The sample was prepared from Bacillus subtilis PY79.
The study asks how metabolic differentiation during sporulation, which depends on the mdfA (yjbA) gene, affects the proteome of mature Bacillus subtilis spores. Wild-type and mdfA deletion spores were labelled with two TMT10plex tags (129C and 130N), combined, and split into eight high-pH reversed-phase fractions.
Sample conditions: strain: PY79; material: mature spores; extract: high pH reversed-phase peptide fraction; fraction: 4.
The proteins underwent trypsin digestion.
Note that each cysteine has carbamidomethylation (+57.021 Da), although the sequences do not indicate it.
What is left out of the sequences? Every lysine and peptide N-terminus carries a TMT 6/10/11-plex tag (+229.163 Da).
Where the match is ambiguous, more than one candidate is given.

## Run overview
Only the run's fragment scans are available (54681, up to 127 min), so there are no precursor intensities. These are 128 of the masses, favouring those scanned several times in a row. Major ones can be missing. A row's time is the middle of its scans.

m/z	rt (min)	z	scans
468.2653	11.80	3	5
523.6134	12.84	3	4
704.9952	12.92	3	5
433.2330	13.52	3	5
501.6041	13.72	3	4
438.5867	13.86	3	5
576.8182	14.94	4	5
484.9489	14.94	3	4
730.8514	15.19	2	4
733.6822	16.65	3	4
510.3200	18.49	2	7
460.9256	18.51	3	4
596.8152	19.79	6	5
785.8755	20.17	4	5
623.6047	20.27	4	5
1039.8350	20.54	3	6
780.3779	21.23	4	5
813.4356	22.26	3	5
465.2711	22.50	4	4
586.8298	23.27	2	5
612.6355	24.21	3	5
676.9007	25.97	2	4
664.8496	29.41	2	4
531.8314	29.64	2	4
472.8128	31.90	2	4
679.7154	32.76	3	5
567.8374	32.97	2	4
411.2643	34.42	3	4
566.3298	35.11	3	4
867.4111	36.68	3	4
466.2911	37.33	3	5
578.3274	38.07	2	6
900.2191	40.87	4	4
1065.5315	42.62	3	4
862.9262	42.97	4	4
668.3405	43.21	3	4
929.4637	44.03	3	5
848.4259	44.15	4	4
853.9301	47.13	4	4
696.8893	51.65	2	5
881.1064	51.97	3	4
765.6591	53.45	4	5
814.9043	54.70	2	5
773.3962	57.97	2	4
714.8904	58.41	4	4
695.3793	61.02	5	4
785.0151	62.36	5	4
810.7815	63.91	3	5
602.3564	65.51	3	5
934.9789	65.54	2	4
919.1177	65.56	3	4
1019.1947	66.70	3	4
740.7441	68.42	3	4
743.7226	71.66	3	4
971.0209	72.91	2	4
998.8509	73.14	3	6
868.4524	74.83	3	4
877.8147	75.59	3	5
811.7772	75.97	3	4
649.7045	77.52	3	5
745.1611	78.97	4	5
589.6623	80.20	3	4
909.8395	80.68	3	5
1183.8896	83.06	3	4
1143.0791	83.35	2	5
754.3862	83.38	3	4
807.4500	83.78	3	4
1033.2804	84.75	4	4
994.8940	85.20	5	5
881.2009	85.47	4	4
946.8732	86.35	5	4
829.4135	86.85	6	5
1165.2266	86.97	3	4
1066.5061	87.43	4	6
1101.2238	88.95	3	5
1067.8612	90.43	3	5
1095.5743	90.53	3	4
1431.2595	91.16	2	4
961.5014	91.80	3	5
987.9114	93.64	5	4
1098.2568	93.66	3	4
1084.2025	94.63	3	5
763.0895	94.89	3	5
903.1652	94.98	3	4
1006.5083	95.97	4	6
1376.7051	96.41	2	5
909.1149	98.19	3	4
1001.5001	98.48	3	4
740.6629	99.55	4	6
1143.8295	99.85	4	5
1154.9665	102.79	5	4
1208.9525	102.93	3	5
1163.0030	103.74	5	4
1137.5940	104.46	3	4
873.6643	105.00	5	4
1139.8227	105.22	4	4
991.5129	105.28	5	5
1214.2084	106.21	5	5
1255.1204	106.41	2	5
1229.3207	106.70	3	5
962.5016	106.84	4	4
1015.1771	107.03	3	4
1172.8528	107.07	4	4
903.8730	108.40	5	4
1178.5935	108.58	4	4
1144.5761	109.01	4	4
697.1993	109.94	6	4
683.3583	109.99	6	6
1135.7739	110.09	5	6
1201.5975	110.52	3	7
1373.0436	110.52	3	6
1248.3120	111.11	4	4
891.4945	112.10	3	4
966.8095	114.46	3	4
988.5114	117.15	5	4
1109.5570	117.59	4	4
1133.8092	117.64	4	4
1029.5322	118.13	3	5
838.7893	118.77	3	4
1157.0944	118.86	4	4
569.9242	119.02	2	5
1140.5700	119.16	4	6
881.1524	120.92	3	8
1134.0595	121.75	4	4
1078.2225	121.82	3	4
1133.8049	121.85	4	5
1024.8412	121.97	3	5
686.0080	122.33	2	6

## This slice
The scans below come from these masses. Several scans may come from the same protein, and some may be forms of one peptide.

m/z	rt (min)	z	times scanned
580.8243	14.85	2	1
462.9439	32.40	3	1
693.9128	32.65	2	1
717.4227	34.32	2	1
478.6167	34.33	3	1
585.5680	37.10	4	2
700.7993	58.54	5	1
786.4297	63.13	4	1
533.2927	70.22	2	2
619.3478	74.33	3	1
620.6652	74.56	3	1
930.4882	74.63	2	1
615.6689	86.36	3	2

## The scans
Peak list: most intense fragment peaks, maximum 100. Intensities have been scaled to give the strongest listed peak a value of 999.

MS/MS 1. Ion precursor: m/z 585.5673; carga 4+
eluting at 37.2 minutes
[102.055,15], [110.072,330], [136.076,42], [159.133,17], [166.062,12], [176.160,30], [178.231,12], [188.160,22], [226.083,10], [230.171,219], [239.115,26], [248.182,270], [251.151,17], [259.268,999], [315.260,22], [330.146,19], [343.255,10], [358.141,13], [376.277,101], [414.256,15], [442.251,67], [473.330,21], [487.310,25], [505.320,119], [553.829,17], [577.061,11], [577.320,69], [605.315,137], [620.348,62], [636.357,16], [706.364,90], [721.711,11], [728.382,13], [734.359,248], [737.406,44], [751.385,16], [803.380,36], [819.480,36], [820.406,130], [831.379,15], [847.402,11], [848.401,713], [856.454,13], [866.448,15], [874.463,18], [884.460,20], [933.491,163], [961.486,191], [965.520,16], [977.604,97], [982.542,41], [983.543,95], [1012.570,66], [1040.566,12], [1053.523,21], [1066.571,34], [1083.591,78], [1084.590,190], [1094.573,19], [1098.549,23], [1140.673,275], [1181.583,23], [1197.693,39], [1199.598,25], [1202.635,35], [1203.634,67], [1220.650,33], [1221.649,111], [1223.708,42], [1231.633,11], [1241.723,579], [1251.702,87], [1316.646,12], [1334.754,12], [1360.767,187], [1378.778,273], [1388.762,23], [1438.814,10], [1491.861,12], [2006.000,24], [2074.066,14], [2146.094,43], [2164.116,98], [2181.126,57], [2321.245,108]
Fragment matches:
mz,ion
102.055,Imm-E
110.072,Imm-H
136.076,Imm-Y
230.171,cleaved tag
239.115,internal-HT
251.151,internal-IH
376.277,y1
414.256,a2
442.251,b2
487.310,y2-H2O
505.320,y2
577.320,a3
605.315,b3
620.348,y3
636.357,internal-YKD
706.364,a4
734.359,b4
737.406,internal-TYKD
820.406,a5
831.379,b5-NH3
848.401,b5
933.491,a6
961.486,b6
977.604,y4
1098.549,b7
1140.673,y5
1181.583,b8-H2O
1199.598,b8
1223.708,y6-H2O
1241.723,y6
1360.767,y7-H2O
1378.778,y7
1491.861,y8
ID: Q[-17.0265]TYENIHTYKDEK, probability 0.65 / QTYEN[-17.0265]IHTYKDEK, probability 0.05
Same sequence; the site is what is uncertain.
From: Putative acetyltransferase YjbC (yjbC, O31601), if the peptide is right

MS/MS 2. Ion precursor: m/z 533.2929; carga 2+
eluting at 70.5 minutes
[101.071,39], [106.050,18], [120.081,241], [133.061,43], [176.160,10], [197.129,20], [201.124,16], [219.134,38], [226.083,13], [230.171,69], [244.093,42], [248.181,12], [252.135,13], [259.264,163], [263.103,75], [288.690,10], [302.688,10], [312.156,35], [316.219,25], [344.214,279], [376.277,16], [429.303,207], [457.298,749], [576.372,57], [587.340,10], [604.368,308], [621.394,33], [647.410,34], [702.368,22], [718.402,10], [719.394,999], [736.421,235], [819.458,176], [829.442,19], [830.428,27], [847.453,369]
Fragment matches:
mz,ion
101.071,Imm-Q
106.050,y1
120.081,Imm-F
201.124,y2-H2O
219.134,y2
230.171,cleaved tag
244.093,internal-DQ
263.103,internal-FD
316.219,a1
344.214,b1
429.303,a2
457.298,b2
576.372,a3
587.340,b3-NH3
604.368,b3
702.368,b4-NH3
719.394,b4
819.458,a5
829.442,b5-H2O
830.428,b5-NH3
847.453,b5
ID: NIFDQLS, probability 0.99
From: Putative acetyltransferase YjbC (yjbC, O31601)

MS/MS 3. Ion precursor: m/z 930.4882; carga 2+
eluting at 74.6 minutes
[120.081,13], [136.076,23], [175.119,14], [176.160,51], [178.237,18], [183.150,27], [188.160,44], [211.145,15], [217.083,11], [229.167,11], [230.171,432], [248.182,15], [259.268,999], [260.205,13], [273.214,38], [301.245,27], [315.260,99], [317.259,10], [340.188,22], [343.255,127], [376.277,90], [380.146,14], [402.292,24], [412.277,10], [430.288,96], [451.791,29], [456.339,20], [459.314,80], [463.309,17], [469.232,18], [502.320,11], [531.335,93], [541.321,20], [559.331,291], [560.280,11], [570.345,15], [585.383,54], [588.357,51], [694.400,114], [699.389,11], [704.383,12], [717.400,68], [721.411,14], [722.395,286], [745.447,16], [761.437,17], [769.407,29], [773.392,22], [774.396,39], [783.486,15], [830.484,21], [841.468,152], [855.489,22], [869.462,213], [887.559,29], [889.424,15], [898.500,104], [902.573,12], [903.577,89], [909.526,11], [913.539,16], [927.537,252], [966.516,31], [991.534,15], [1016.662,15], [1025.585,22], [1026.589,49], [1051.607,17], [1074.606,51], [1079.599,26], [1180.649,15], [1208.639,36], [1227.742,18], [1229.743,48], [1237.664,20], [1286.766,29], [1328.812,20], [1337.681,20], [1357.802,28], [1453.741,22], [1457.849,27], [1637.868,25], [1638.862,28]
Fragment matches:
mz,ion
120.081,Imm-F
136.076,Imm-Y
230.171,cleaved tag
315.260,a1
340.188,internal-PIE
343.255,b1
376.277,y1
380.146,internal-SEY
402.292,a2
412.277,b2-H2O
430.288,b2
459.314,y2-CH4SO
469.232,internal-PIEE
531.335,a3
541.321,b3-H2O
559.331,b3
588.357,y3-CH4SO
694.400,a4
704.383,b4-H2O
717.400,y4-CH4SO
722.395,b4
830.484,y5-CH4SO
841.468,a5
869.462,b5
898.500,p-CH4SO 2+
927.537,y6-CH4SO
966.516,b6
991.534,y6
1051.607,a7
1074.606,y7-CH4SO
1079.599,b7
1180.649,a8
1208.639,b8
1237.664,y8-CH4SO
1337.681,b9
1453.741,y10-CH4SO
ID: LSEYFPIEEM[+15.9949]K, probability 0.90
From: Putative acetyltransferase YjbC (yjbC, O31601)

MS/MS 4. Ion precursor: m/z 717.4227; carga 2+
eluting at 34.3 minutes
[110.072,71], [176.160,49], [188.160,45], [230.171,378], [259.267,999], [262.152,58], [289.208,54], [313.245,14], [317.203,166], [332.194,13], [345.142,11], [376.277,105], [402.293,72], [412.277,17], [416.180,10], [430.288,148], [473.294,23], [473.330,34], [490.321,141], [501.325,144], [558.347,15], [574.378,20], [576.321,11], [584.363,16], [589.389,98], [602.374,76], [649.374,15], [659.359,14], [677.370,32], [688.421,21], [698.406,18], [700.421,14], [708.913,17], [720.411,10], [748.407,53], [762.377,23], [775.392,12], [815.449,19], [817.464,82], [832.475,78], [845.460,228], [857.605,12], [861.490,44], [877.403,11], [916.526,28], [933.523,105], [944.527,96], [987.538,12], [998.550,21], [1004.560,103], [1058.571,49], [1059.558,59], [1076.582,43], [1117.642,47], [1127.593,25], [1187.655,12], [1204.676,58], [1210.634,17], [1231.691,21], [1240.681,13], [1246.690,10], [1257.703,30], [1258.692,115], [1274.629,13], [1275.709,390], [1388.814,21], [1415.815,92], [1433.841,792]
Fragment matches:
mz,ion
230.171,cleaved tag
289.208,a1
317.203,b1
345.142,internal-TNE
376.277,y1
402.293,a2
412.277,b2-H2O
416.180,internal-ATNE
430.288,b2
473.294,y2-NH3
473.330,a3
490.321,y2
501.325,b3
574.378,a4
584.363,b4-H2O
589.389,y3
602.374,b4
698.406,b5-H2O
700.421,y4-H2O
708.913,p-NH3 2+
815.449,y5-NH3
817.464,a6
832.475,y5
845.460,b6
933.523,y6
944.527,b7
987.538,y7-NH3
1004.560,y7
1058.571,b8
1117.642,y8
1433.841,p
ID: SLATNEVNK, probability 0.99
From: Putative acetyltransferase YjbC (yjbC, O31601)

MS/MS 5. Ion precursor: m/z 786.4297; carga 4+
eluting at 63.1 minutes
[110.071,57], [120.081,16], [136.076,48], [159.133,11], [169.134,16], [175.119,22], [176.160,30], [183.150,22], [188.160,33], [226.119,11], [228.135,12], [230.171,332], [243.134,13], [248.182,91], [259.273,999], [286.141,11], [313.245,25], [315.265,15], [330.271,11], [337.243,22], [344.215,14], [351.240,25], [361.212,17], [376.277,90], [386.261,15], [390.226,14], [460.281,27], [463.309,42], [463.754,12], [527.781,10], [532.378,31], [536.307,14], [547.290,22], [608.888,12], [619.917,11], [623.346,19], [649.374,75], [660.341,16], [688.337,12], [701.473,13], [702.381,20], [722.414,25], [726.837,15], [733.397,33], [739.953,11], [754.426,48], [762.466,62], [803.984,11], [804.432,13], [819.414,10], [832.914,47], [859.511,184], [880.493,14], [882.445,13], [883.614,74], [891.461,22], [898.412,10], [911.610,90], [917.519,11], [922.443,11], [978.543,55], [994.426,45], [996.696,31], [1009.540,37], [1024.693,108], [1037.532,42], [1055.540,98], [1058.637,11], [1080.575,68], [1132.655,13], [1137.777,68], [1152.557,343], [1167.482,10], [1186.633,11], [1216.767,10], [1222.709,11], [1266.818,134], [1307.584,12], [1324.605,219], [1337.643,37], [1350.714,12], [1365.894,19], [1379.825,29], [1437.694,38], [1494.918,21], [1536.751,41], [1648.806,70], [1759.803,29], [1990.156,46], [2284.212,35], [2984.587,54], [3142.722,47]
Fragment matches:
mz,ion
175.119,y1
230.171,cleaved tag
344.215,b1
351.240,b2 2+
532.378,y2
547.290,y7 2+
701.473,b2
726.837,y10 2+
762.466,y4
883.614,a4
911.610,b4
978.543,y6
996.696,a5
1024.693,b5
1137.777,b6
1266.818,b7
1337.643,y9
1365.894,b8
1648.806,y12
3142.722,p
ID: NKPILLEVEPVDEDDTDTEKR, probability 0.99
From: Putative acetyltransferase YjbC (yjbC, O31601)

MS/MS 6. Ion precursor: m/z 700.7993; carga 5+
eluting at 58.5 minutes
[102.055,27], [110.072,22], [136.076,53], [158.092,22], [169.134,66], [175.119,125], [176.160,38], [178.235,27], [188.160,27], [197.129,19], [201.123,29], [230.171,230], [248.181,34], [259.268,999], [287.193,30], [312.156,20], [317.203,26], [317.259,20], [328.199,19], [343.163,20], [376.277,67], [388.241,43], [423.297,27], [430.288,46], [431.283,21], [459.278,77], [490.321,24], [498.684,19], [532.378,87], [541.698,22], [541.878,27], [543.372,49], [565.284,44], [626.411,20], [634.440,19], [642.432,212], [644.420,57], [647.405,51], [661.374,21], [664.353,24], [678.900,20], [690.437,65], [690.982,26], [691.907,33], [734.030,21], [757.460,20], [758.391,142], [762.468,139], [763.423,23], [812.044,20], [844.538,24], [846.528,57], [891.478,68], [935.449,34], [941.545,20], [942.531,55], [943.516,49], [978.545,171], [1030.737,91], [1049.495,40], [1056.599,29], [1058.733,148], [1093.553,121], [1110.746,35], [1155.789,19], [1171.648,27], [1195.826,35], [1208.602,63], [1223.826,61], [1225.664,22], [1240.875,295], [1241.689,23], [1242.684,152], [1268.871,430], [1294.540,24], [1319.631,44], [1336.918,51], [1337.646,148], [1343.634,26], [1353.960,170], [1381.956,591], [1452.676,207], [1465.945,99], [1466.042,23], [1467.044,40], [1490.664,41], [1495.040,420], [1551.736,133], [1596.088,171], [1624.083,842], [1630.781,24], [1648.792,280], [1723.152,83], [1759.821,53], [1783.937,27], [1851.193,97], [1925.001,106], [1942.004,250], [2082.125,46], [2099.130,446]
Against scan 5, this peptide measures about 357.27 Da heavier. Shared peaks include scan 5's y1, y2, y4, y6, y9 and y12. Shifted by that mass: that scan's b2 to 1058.733 (b3 here), b4 to 1268.871 (b5 here), b5 to 1381.956 (b6 here), b6 to 1495.040 (b7 here), b7 to 1624.083 (b8 here).
Fragment matches:
mz,ion
102.055,Imm-E
158.092,y1-NH3
169.134,internal-PV-CO
175.119,y1
197.129,internal-PV
230.171,cleaved tag
312.156,internal-PVD
532.378,y2
762.468,y4
978.545,y6
1030.737,a3
1058.733,b3
1155.789,b4
1208.602,y8
1240.875,a5
1268.871,b5
1319.631,y9-H2O
1337.646,y9
1353.960,a6
1381.956,b6
1452.676,y10
1467.044,a7
1495.040,b7
1551.736,y11
1596.088,a8
1624.083,b8
1630.781,y12-H2O
1648.792,y12
1723.152,b9
1759.821,y13-H2O
ID: KNKPILLEVEPVDEDDTDTEKR, probability 0.99
From: Putative acetyltransferase YjbC (yjbC, O31601)
Apparently also in the isolation window: SLLTLSYSDEDKDR, charge 3, m/z 700.71; its peaks: b2 430.288, b3 543.372, b4 644.420, y3 647.405, b6 844.538, y5 891.478, y9 1343.634, y13 1783.937

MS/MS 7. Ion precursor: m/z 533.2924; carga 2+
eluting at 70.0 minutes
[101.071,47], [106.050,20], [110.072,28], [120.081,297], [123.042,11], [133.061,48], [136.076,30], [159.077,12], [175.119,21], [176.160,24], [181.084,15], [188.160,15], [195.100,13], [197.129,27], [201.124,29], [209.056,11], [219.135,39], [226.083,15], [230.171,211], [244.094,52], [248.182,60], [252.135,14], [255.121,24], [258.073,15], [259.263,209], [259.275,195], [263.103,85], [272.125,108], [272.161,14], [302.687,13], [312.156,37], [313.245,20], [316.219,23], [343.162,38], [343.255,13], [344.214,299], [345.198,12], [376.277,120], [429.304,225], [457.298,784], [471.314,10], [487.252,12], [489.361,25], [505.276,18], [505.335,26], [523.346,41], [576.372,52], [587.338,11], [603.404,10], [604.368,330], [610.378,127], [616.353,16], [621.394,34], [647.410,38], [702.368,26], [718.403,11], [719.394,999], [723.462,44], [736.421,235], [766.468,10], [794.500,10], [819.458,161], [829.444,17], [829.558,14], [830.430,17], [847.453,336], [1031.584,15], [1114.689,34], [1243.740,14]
The same precursor as scan 2. Shared peaks include scan 2's b1, b2, b3, b4, b5, y1 and y2.
Fragment matches:
mz,ion
101.071,Imm-Q
106.050,y1
120.081,Imm-F
201.124,y2-H2O
219.135,y2
230.171,cleaved tag
244.094,internal-DQ
263.103,internal-FD
316.219,a1
344.214,b1
429.304,a2
457.298,b2
576.372,a3
587.338,b3-NH3
604.368,b3
702.368,b4-NH3
719.394,b4
819.458,a5
829.444,b5-H2O
830.430,b5-NH3
847.453,b5
ID: NIFDQLS, probability 0.99
From: Putative acetyltransferase YjbC (yjbC, O31601)

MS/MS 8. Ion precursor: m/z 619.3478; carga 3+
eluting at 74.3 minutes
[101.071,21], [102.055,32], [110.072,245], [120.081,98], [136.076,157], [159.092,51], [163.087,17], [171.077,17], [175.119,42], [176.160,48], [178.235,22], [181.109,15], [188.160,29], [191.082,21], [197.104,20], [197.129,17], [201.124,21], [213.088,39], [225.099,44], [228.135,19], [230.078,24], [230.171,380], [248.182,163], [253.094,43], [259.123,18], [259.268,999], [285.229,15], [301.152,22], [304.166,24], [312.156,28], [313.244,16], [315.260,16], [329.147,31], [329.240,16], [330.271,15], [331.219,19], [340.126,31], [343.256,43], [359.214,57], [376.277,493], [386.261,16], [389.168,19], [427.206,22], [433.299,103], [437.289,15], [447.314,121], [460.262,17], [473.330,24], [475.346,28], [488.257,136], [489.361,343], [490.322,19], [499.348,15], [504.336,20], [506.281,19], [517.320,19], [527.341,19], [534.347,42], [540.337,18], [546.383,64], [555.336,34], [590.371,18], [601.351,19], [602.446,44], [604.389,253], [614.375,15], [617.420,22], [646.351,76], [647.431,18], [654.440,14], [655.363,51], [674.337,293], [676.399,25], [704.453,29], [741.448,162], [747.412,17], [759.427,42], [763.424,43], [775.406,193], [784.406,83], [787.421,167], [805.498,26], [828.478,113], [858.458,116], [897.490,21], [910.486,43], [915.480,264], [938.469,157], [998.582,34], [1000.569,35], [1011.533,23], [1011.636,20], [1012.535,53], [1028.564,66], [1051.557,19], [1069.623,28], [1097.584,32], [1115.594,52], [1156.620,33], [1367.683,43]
Fragment matches:
mz,ion
102.055,Imm-E
110.072,Imm-H
159.092,Imm-W
197.104,internal-SH-CO
201.124,internal-LS
225.099,internal-SH
230.171,cleaved tag
253.094,internal-HD
331.219,a1
340.126,internal-SHD
359.214,b1
376.277,y1
460.262,a2
488.257,b2
489.361,y2
604.389,y3
674.337,b3
741.448,y4
759.427,a4
787.421,b4
828.478,y5
858.458,b5
915.480,b6
998.582,y7
1000.569,a7
1028.564,b7
1069.623,y8
1097.584,b8-H2O
1115.594,b8
1367.683,b10
ID: EEWIAGLSHDLK, probability 0.99
From: Sensor histidine kinase YvrG (yvrG, O34989)

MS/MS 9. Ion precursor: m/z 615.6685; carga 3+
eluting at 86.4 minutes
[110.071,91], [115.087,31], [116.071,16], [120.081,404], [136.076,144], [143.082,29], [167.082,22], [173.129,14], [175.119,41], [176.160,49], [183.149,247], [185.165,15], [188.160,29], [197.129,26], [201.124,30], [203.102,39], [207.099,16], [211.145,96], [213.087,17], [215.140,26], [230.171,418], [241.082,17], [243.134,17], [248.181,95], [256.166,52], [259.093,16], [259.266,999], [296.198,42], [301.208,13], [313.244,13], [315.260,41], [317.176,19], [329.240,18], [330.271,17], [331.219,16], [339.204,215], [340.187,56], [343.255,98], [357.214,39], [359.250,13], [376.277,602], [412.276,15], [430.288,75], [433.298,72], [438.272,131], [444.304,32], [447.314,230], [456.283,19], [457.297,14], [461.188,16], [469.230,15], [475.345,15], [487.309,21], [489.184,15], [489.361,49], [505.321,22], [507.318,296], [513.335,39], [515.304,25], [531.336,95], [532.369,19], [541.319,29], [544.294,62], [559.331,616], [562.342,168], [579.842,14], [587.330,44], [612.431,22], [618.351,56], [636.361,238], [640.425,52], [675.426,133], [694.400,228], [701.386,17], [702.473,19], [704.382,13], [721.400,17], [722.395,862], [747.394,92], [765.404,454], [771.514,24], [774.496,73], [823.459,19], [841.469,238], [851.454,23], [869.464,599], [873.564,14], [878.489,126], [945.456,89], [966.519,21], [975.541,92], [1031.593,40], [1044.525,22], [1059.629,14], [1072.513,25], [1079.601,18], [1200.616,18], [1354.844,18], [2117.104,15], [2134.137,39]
Fragment matches:
mz,ion
120.081,Imm-F
136.076,Imm-Y
183.149,internal-PI-CO
211.145,internal-PI
215.140,internal-IE-CO
230.171,cleaved tag
241.082,internal-EE-H2O
243.134,internal-IE
259.093,internal-EE
315.260,a1
340.187,internal-PIE
343.255,b1
359.250,y1-NH3
376.277,y1
412.276,b2-H2O
430.288,b2
469.230,internal-PIEE
507.318,y2
531.336,a3
541.319,b3-H2O
559.331,b3
618.351,y3-H2O
636.361,y3
694.400,a4
704.382,b4-H2O
722.395,b4
747.394,y4-H2O
765.404,y4
841.469,a5
851.454,b5-H2O
869.464,b5
878.489,y5
966.519,b6
975.541,y6
1079.601,b7
ID: LSEYFPIEEMK selected as M+1, probability 0.99
From: Putative acetyltransferase YjbC (yjbC, O31601)

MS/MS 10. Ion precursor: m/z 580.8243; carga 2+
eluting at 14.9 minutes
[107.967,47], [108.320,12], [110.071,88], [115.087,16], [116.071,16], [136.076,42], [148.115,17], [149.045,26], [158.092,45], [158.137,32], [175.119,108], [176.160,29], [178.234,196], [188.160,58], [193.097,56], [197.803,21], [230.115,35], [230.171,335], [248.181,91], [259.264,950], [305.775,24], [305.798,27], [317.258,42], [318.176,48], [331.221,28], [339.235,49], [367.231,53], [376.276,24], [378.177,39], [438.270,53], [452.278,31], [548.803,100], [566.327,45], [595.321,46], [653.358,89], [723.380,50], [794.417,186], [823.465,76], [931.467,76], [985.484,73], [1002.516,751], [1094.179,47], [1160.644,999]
Fragment matches:
mz,ion
110.071,Imm-H
136.076,Imm-Y
158.092,y1-NH3
175.119,y1
230.171,cleaved tag
318.176,b4-H2O 2+
339.235,a1
367.231,b1
378.177,y3-NH3
438.270,b2
566.327,b3
595.321,y5
653.358,b4
723.380,y6
794.417,y7
823.465,b6
1160.644,p
ID: HAQSIGYR, probability 0.99
From: Putative acetyltransferase YjbC (yjbC, O31601)

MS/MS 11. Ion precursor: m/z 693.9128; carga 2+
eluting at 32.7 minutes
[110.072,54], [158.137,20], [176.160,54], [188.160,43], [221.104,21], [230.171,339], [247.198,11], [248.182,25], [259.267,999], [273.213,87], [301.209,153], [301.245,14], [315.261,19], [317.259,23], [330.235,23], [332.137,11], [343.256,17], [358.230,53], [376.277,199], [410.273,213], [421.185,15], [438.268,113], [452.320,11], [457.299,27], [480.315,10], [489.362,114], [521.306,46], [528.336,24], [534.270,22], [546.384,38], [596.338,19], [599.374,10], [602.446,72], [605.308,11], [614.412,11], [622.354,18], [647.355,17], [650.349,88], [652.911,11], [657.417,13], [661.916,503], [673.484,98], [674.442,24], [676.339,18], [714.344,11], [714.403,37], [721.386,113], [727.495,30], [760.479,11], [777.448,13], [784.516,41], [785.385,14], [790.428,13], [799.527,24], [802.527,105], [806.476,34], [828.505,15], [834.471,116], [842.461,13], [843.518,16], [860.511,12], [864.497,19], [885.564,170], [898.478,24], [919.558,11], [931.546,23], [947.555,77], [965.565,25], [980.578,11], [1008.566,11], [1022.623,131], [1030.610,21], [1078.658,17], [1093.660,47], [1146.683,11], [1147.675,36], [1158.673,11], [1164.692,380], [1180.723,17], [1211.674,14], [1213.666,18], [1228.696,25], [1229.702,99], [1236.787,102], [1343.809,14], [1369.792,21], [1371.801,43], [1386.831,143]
Fragment matches:
mz,ion
110.072,Imm-H
230.171,cleaved tag
273.213,a1
301.209,b1
376.277,y1
410.273,a2
438.268,b2
489.362,y2
521.306,b3-CH4SO
602.446,y3
650.349,b4-CH4SO
661.916,p-CH4SO 2+
673.484,y4
714.344,b4
721.386,b5-CH4SO
784.516,y5-H2O
785.385,b5
802.527,y5
834.471,b6-CH4SO
885.564,y6-CH4SO
931.546,y6-H2O
947.555,b7-CH4SO
1022.623,y7-CH4SO
1386.831,p
ID: AHM[+15.9949]EALLK, probability 0.99
From: Putative acetyltransferase YjbC (yjbC, O31601)

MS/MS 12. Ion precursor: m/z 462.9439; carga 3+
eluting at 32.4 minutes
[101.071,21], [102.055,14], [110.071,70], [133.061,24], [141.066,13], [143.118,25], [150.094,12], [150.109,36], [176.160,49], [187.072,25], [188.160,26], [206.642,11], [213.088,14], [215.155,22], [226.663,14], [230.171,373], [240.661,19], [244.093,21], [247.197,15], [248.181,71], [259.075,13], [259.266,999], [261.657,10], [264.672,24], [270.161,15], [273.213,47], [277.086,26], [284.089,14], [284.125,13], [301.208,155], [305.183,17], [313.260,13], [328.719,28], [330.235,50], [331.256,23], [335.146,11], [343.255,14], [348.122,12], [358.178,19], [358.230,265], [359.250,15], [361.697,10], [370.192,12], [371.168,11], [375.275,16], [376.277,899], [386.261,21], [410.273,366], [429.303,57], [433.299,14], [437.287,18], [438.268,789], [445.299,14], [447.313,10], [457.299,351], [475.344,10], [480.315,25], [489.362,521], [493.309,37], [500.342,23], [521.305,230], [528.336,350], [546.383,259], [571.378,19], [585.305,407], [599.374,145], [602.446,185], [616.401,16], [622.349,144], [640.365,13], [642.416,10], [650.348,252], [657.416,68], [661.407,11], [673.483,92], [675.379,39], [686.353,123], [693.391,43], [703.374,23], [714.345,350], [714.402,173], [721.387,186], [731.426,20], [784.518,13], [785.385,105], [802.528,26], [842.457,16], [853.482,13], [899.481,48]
The same neutral mass as scan 11, at another charge and at about the same time. Shared peaks include scan 11's b2, b4, b5, y1, y2, y3, y4 and y5.
Fragment matches:
mz,ion
102.055,Imm-E
110.071,Imm-H
230.171,cleaved tag
259.075,internal-M[+15.9949]E-H2O
273.213,a1
277.086,internal-M[+15.9949]E
301.208,b1
348.122,internal-M[+15.9949]EA
359.250,y1-NH3
376.277,y1
410.273,a2
438.268,b2
489.362,y2
521.305,b3-CH4SO
585.305,b3
602.446,y3
650.348,b4-CH4SO
673.483,y4
686.353,a4
714.345,b4
721.387,b5-CH4SO
784.518,y5-H2O
785.385,b5
802.528,y5
ID: AHM[+15.9949]EALLK, probability 0.99
From: Putative acetyltransferase YjbC (yjbC, O31601)

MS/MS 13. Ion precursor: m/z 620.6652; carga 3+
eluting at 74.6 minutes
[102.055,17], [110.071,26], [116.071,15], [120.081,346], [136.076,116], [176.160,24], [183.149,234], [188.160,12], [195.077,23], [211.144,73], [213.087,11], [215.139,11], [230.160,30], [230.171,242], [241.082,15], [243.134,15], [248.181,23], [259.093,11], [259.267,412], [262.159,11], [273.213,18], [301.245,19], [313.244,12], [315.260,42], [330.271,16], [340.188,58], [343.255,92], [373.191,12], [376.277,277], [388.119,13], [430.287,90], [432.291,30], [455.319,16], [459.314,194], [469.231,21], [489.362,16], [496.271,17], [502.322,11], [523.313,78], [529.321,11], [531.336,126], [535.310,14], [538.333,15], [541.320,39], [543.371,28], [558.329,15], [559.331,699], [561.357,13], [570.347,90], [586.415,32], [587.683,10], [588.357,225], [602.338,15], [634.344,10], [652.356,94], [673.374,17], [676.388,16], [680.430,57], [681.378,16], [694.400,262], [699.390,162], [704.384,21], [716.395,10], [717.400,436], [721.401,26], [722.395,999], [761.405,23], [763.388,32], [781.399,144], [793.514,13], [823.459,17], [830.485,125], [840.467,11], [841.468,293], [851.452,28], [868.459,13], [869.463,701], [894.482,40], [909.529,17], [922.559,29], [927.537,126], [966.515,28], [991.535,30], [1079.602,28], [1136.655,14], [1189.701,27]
The same neutral mass as scan 3, in a different charge state and at about the same time. Recurring here: scan 3's b2, b3, b4, b5, b6, b7, y1 and y6.
Fragment matches:
mz,ion
102.055,Imm-E
120.081,Imm-F
136.076,Imm-Y
183.149,internal-PI-CO
211.144,internal-PI
215.139,internal-IE-CO
230.160,y2-CH4SO 2+
230.171,cleaved tag
241.082,internal-EE-H2O
243.134,internal-IE
259.093,internal-EE
262.159,y2 2+
315.260,a1
340.188,internal-PIE
343.255,b1
376.277,y1
430.287,b2
459.314,y2-CH4SO
469.231,internal-PIEE
496.271,y6 2+
523.313,y2
531.336,a3
541.320,b3-H2O
559.331,b3
588.357,y3-CH4SO
634.344,y3-H2O
652.356,y3
694.400,a4
704.384,b4-H2O
717.400,y4-CH4SO
722.395,b4
763.388,y4-H2O
781.399,y4
830.485,y5-CH4SO
841.468,a5
851.452,b5-H2O
869.463,b5
894.482,y5
927.537,y6-CH4SO
966.515,b6
991.535,y6
1079.602,b7
ID: LSEYFPIEEM[+15.9949]K, probability 0.99
From: Putative acetyltransferase YjbC (yjbC, O31601)

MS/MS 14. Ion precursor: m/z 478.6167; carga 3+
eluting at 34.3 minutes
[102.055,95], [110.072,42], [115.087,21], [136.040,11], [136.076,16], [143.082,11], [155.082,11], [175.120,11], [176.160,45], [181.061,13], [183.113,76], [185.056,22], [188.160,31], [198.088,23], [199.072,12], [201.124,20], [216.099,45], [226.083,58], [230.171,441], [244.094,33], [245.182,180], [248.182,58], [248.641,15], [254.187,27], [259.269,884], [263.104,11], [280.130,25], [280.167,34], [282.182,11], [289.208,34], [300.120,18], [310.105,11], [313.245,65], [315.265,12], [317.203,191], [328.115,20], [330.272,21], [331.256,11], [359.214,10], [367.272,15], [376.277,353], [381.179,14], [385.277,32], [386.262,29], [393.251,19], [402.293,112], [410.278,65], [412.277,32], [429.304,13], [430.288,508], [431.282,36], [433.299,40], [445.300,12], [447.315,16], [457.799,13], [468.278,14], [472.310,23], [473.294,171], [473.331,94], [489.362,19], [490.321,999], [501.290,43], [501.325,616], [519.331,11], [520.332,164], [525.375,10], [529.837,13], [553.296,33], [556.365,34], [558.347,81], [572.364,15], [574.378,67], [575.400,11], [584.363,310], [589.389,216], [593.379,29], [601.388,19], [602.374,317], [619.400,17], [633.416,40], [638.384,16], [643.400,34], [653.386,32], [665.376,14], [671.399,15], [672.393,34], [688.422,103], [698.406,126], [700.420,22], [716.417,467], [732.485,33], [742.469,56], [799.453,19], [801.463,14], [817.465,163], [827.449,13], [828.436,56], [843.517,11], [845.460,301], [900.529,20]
Same neutral mass as scan 4, in a different charge state and at about the same time. Shared peaks include that scan's b1, b2, b3, b4, b6, y1, y2 and y3.
Fragment matches:
mz,ion
102.055,Imm-E
198.088,internal-TN-H2O
216.099,internal-TN
226.083,internal-NE-H2O
230.171,cleaved tag
244.094,internal-NE
289.208,a1
317.203,b1
376.277,y1
402.293,a2
412.277,b2-H2O
430.288,b2
472.310,y2-H2O
473.294,y2-NH3
473.331,a3
490.321,y2
501.325,b3
572.364,y3-NH3
574.378,a4
584.363,b4-H2O
589.389,y3
602.374,b4
688.422,a5
698.406,b5-H2O
700.420,y4-H2O
716.417,b5
817.465,a6
827.449,b6-H2O
828.436,b6-NH3
845.460,b6
ID: SLATNEVNK, probability 0.99
From: Putative acetyltransferase YjbC (yjbC, O31601)

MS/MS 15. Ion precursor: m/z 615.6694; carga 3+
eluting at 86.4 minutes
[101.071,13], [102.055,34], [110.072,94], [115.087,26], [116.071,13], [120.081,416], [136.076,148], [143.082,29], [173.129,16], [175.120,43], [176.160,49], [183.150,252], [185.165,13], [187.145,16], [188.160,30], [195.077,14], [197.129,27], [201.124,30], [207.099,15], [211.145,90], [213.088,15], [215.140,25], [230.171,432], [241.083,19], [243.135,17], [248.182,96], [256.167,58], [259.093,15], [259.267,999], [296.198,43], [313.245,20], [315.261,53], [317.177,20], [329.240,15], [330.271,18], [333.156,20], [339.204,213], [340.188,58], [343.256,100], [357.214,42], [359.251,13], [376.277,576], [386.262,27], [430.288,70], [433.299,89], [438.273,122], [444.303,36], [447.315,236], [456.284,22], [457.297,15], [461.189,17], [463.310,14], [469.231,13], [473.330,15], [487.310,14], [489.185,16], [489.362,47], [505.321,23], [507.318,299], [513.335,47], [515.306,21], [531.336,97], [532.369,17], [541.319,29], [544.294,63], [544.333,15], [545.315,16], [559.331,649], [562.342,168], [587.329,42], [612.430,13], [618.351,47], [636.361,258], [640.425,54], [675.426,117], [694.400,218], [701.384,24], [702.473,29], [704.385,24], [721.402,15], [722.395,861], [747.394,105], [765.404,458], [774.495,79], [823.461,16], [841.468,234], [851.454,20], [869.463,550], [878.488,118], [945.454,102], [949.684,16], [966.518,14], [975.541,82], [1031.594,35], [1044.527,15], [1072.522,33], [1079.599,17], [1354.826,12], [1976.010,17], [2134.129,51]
Fragment matches:
mz,ion
102.055,Imm-E
120.081,Imm-F
136.076,Imm-Y
183.150,internal-PI-CO
211.145,internal-PI
215.140,internal-IE-CO
230.171,cleaved tag
241.083,internal-EE-H2O
243.135,internal-IE
259.093,internal-EE
315.261,a1
340.188,internal-PIE
343.256,b1
359.251,y1-NH3
376.277,y1
430.288,b2
469.231,internal-PIEE
507.318,y2
531.336,a3
541.319,b3-H2O
559.331,b3
618.351,y3-H2O
636.361,y3
694.400,a4
704.385,b4-H2O
722.395,b4
747.394,y4-H2O
765.404,y4
841.468,a5
851.454,b5-H2O
869.463,b5
878.488,y5
966.518,b6
975.541,y6
1079.599,b7
ID: LSEYFPIEEMK selected as M+1, probability 0.99
From: Putative acetyltransferase YjbC (yjbC, O31601)

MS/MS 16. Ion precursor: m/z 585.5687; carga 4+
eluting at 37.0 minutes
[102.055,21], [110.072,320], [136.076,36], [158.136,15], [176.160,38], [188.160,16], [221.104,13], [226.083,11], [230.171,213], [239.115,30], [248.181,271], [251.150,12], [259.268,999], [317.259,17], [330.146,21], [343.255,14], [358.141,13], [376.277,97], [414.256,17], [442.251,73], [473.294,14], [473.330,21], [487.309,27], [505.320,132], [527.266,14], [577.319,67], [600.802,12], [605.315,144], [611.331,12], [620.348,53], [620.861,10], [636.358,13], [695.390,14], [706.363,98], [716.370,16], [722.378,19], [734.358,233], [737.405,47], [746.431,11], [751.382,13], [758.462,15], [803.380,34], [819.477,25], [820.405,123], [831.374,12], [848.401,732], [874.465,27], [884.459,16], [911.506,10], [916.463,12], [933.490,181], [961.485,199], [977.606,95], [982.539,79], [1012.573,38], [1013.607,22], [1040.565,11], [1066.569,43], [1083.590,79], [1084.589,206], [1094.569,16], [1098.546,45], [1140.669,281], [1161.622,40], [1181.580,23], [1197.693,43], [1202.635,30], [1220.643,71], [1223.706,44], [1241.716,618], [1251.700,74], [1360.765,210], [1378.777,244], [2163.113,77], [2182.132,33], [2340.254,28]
Fragment matches:
mz,ion
102.055,Imm-E
110.072,Imm-H
136.076,Imm-Y
221.104,internal-HT-H2O
230.171,cleaved tag
239.115,internal-HT
251.150,internal-IH
376.277,y1
414.256,a2
442.251,b2
473.294,internal-KD
487.309,y2-H2O
505.320,y2
577.319,a3
605.315,b3
620.348,y3
636.358,internal-YKD
706.363,a4
734.358,b4
737.405,internal-TYKD
746.431,y8 2+
820.405,a5
831.374,b5-NH3
848.401,b5
933.490,a6
961.485,b6
977.606,y4
1098.546,b7
1140.669,y5
1181.580,b8-H2O
1223.706,y6-H2O
1241.716,y6
1360.765,y7-H2O
1378.777,y7
ID: Q[-17.0265]TYENIHTYKDEK, probability 0.70
From: Putative acetyltransferase YjbC (yjbC, O31601), if the peptide is right

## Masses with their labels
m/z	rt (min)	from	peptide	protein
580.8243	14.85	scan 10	HAQSIGYR	yjbC
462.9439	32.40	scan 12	AHM[+15.9949]EALLK	yjbC
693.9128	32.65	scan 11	AHM[+15.9949]EALLK	yjbC
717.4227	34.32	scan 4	SLATNEVNK	yjbC
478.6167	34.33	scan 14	SLATNEVNK	yjbC
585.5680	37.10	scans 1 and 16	Q[-17.0265]TYENIHTYKDEK (uncertain)	yjbC, if the peptide is right
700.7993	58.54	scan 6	KNKPILLEVEPVDEDDTDTEKR	yjbC
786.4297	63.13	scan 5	NKPILLEVEPVDEDDTDTEKR	yjbC
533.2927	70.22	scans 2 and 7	NIFDQLS	yjbC
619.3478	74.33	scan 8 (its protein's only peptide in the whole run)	EEWIAGLSHDLK	yvrG (rests on one peptide)
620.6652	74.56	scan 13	LSEYFPIEEM[+15.9949]K	yjbC
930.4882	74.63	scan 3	LSEYFPIEEM[+15.9949]K	yjbC
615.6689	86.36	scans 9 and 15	LSEYFPIEEMK selected as M+1	yjbC

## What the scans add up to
- Scans 2, 3, 4, 5, 6, 7, 9, 10, 11, 12, 13, 14 and 15: 7 peptides of Putative acetyltransferase YjbC (yjbC, O31601). These scans cover residues 7-17, 20-27, 79-100, 111-118, 121-129 and 186-192 of its 192 residues. Scans 1 and 16 may belong here too.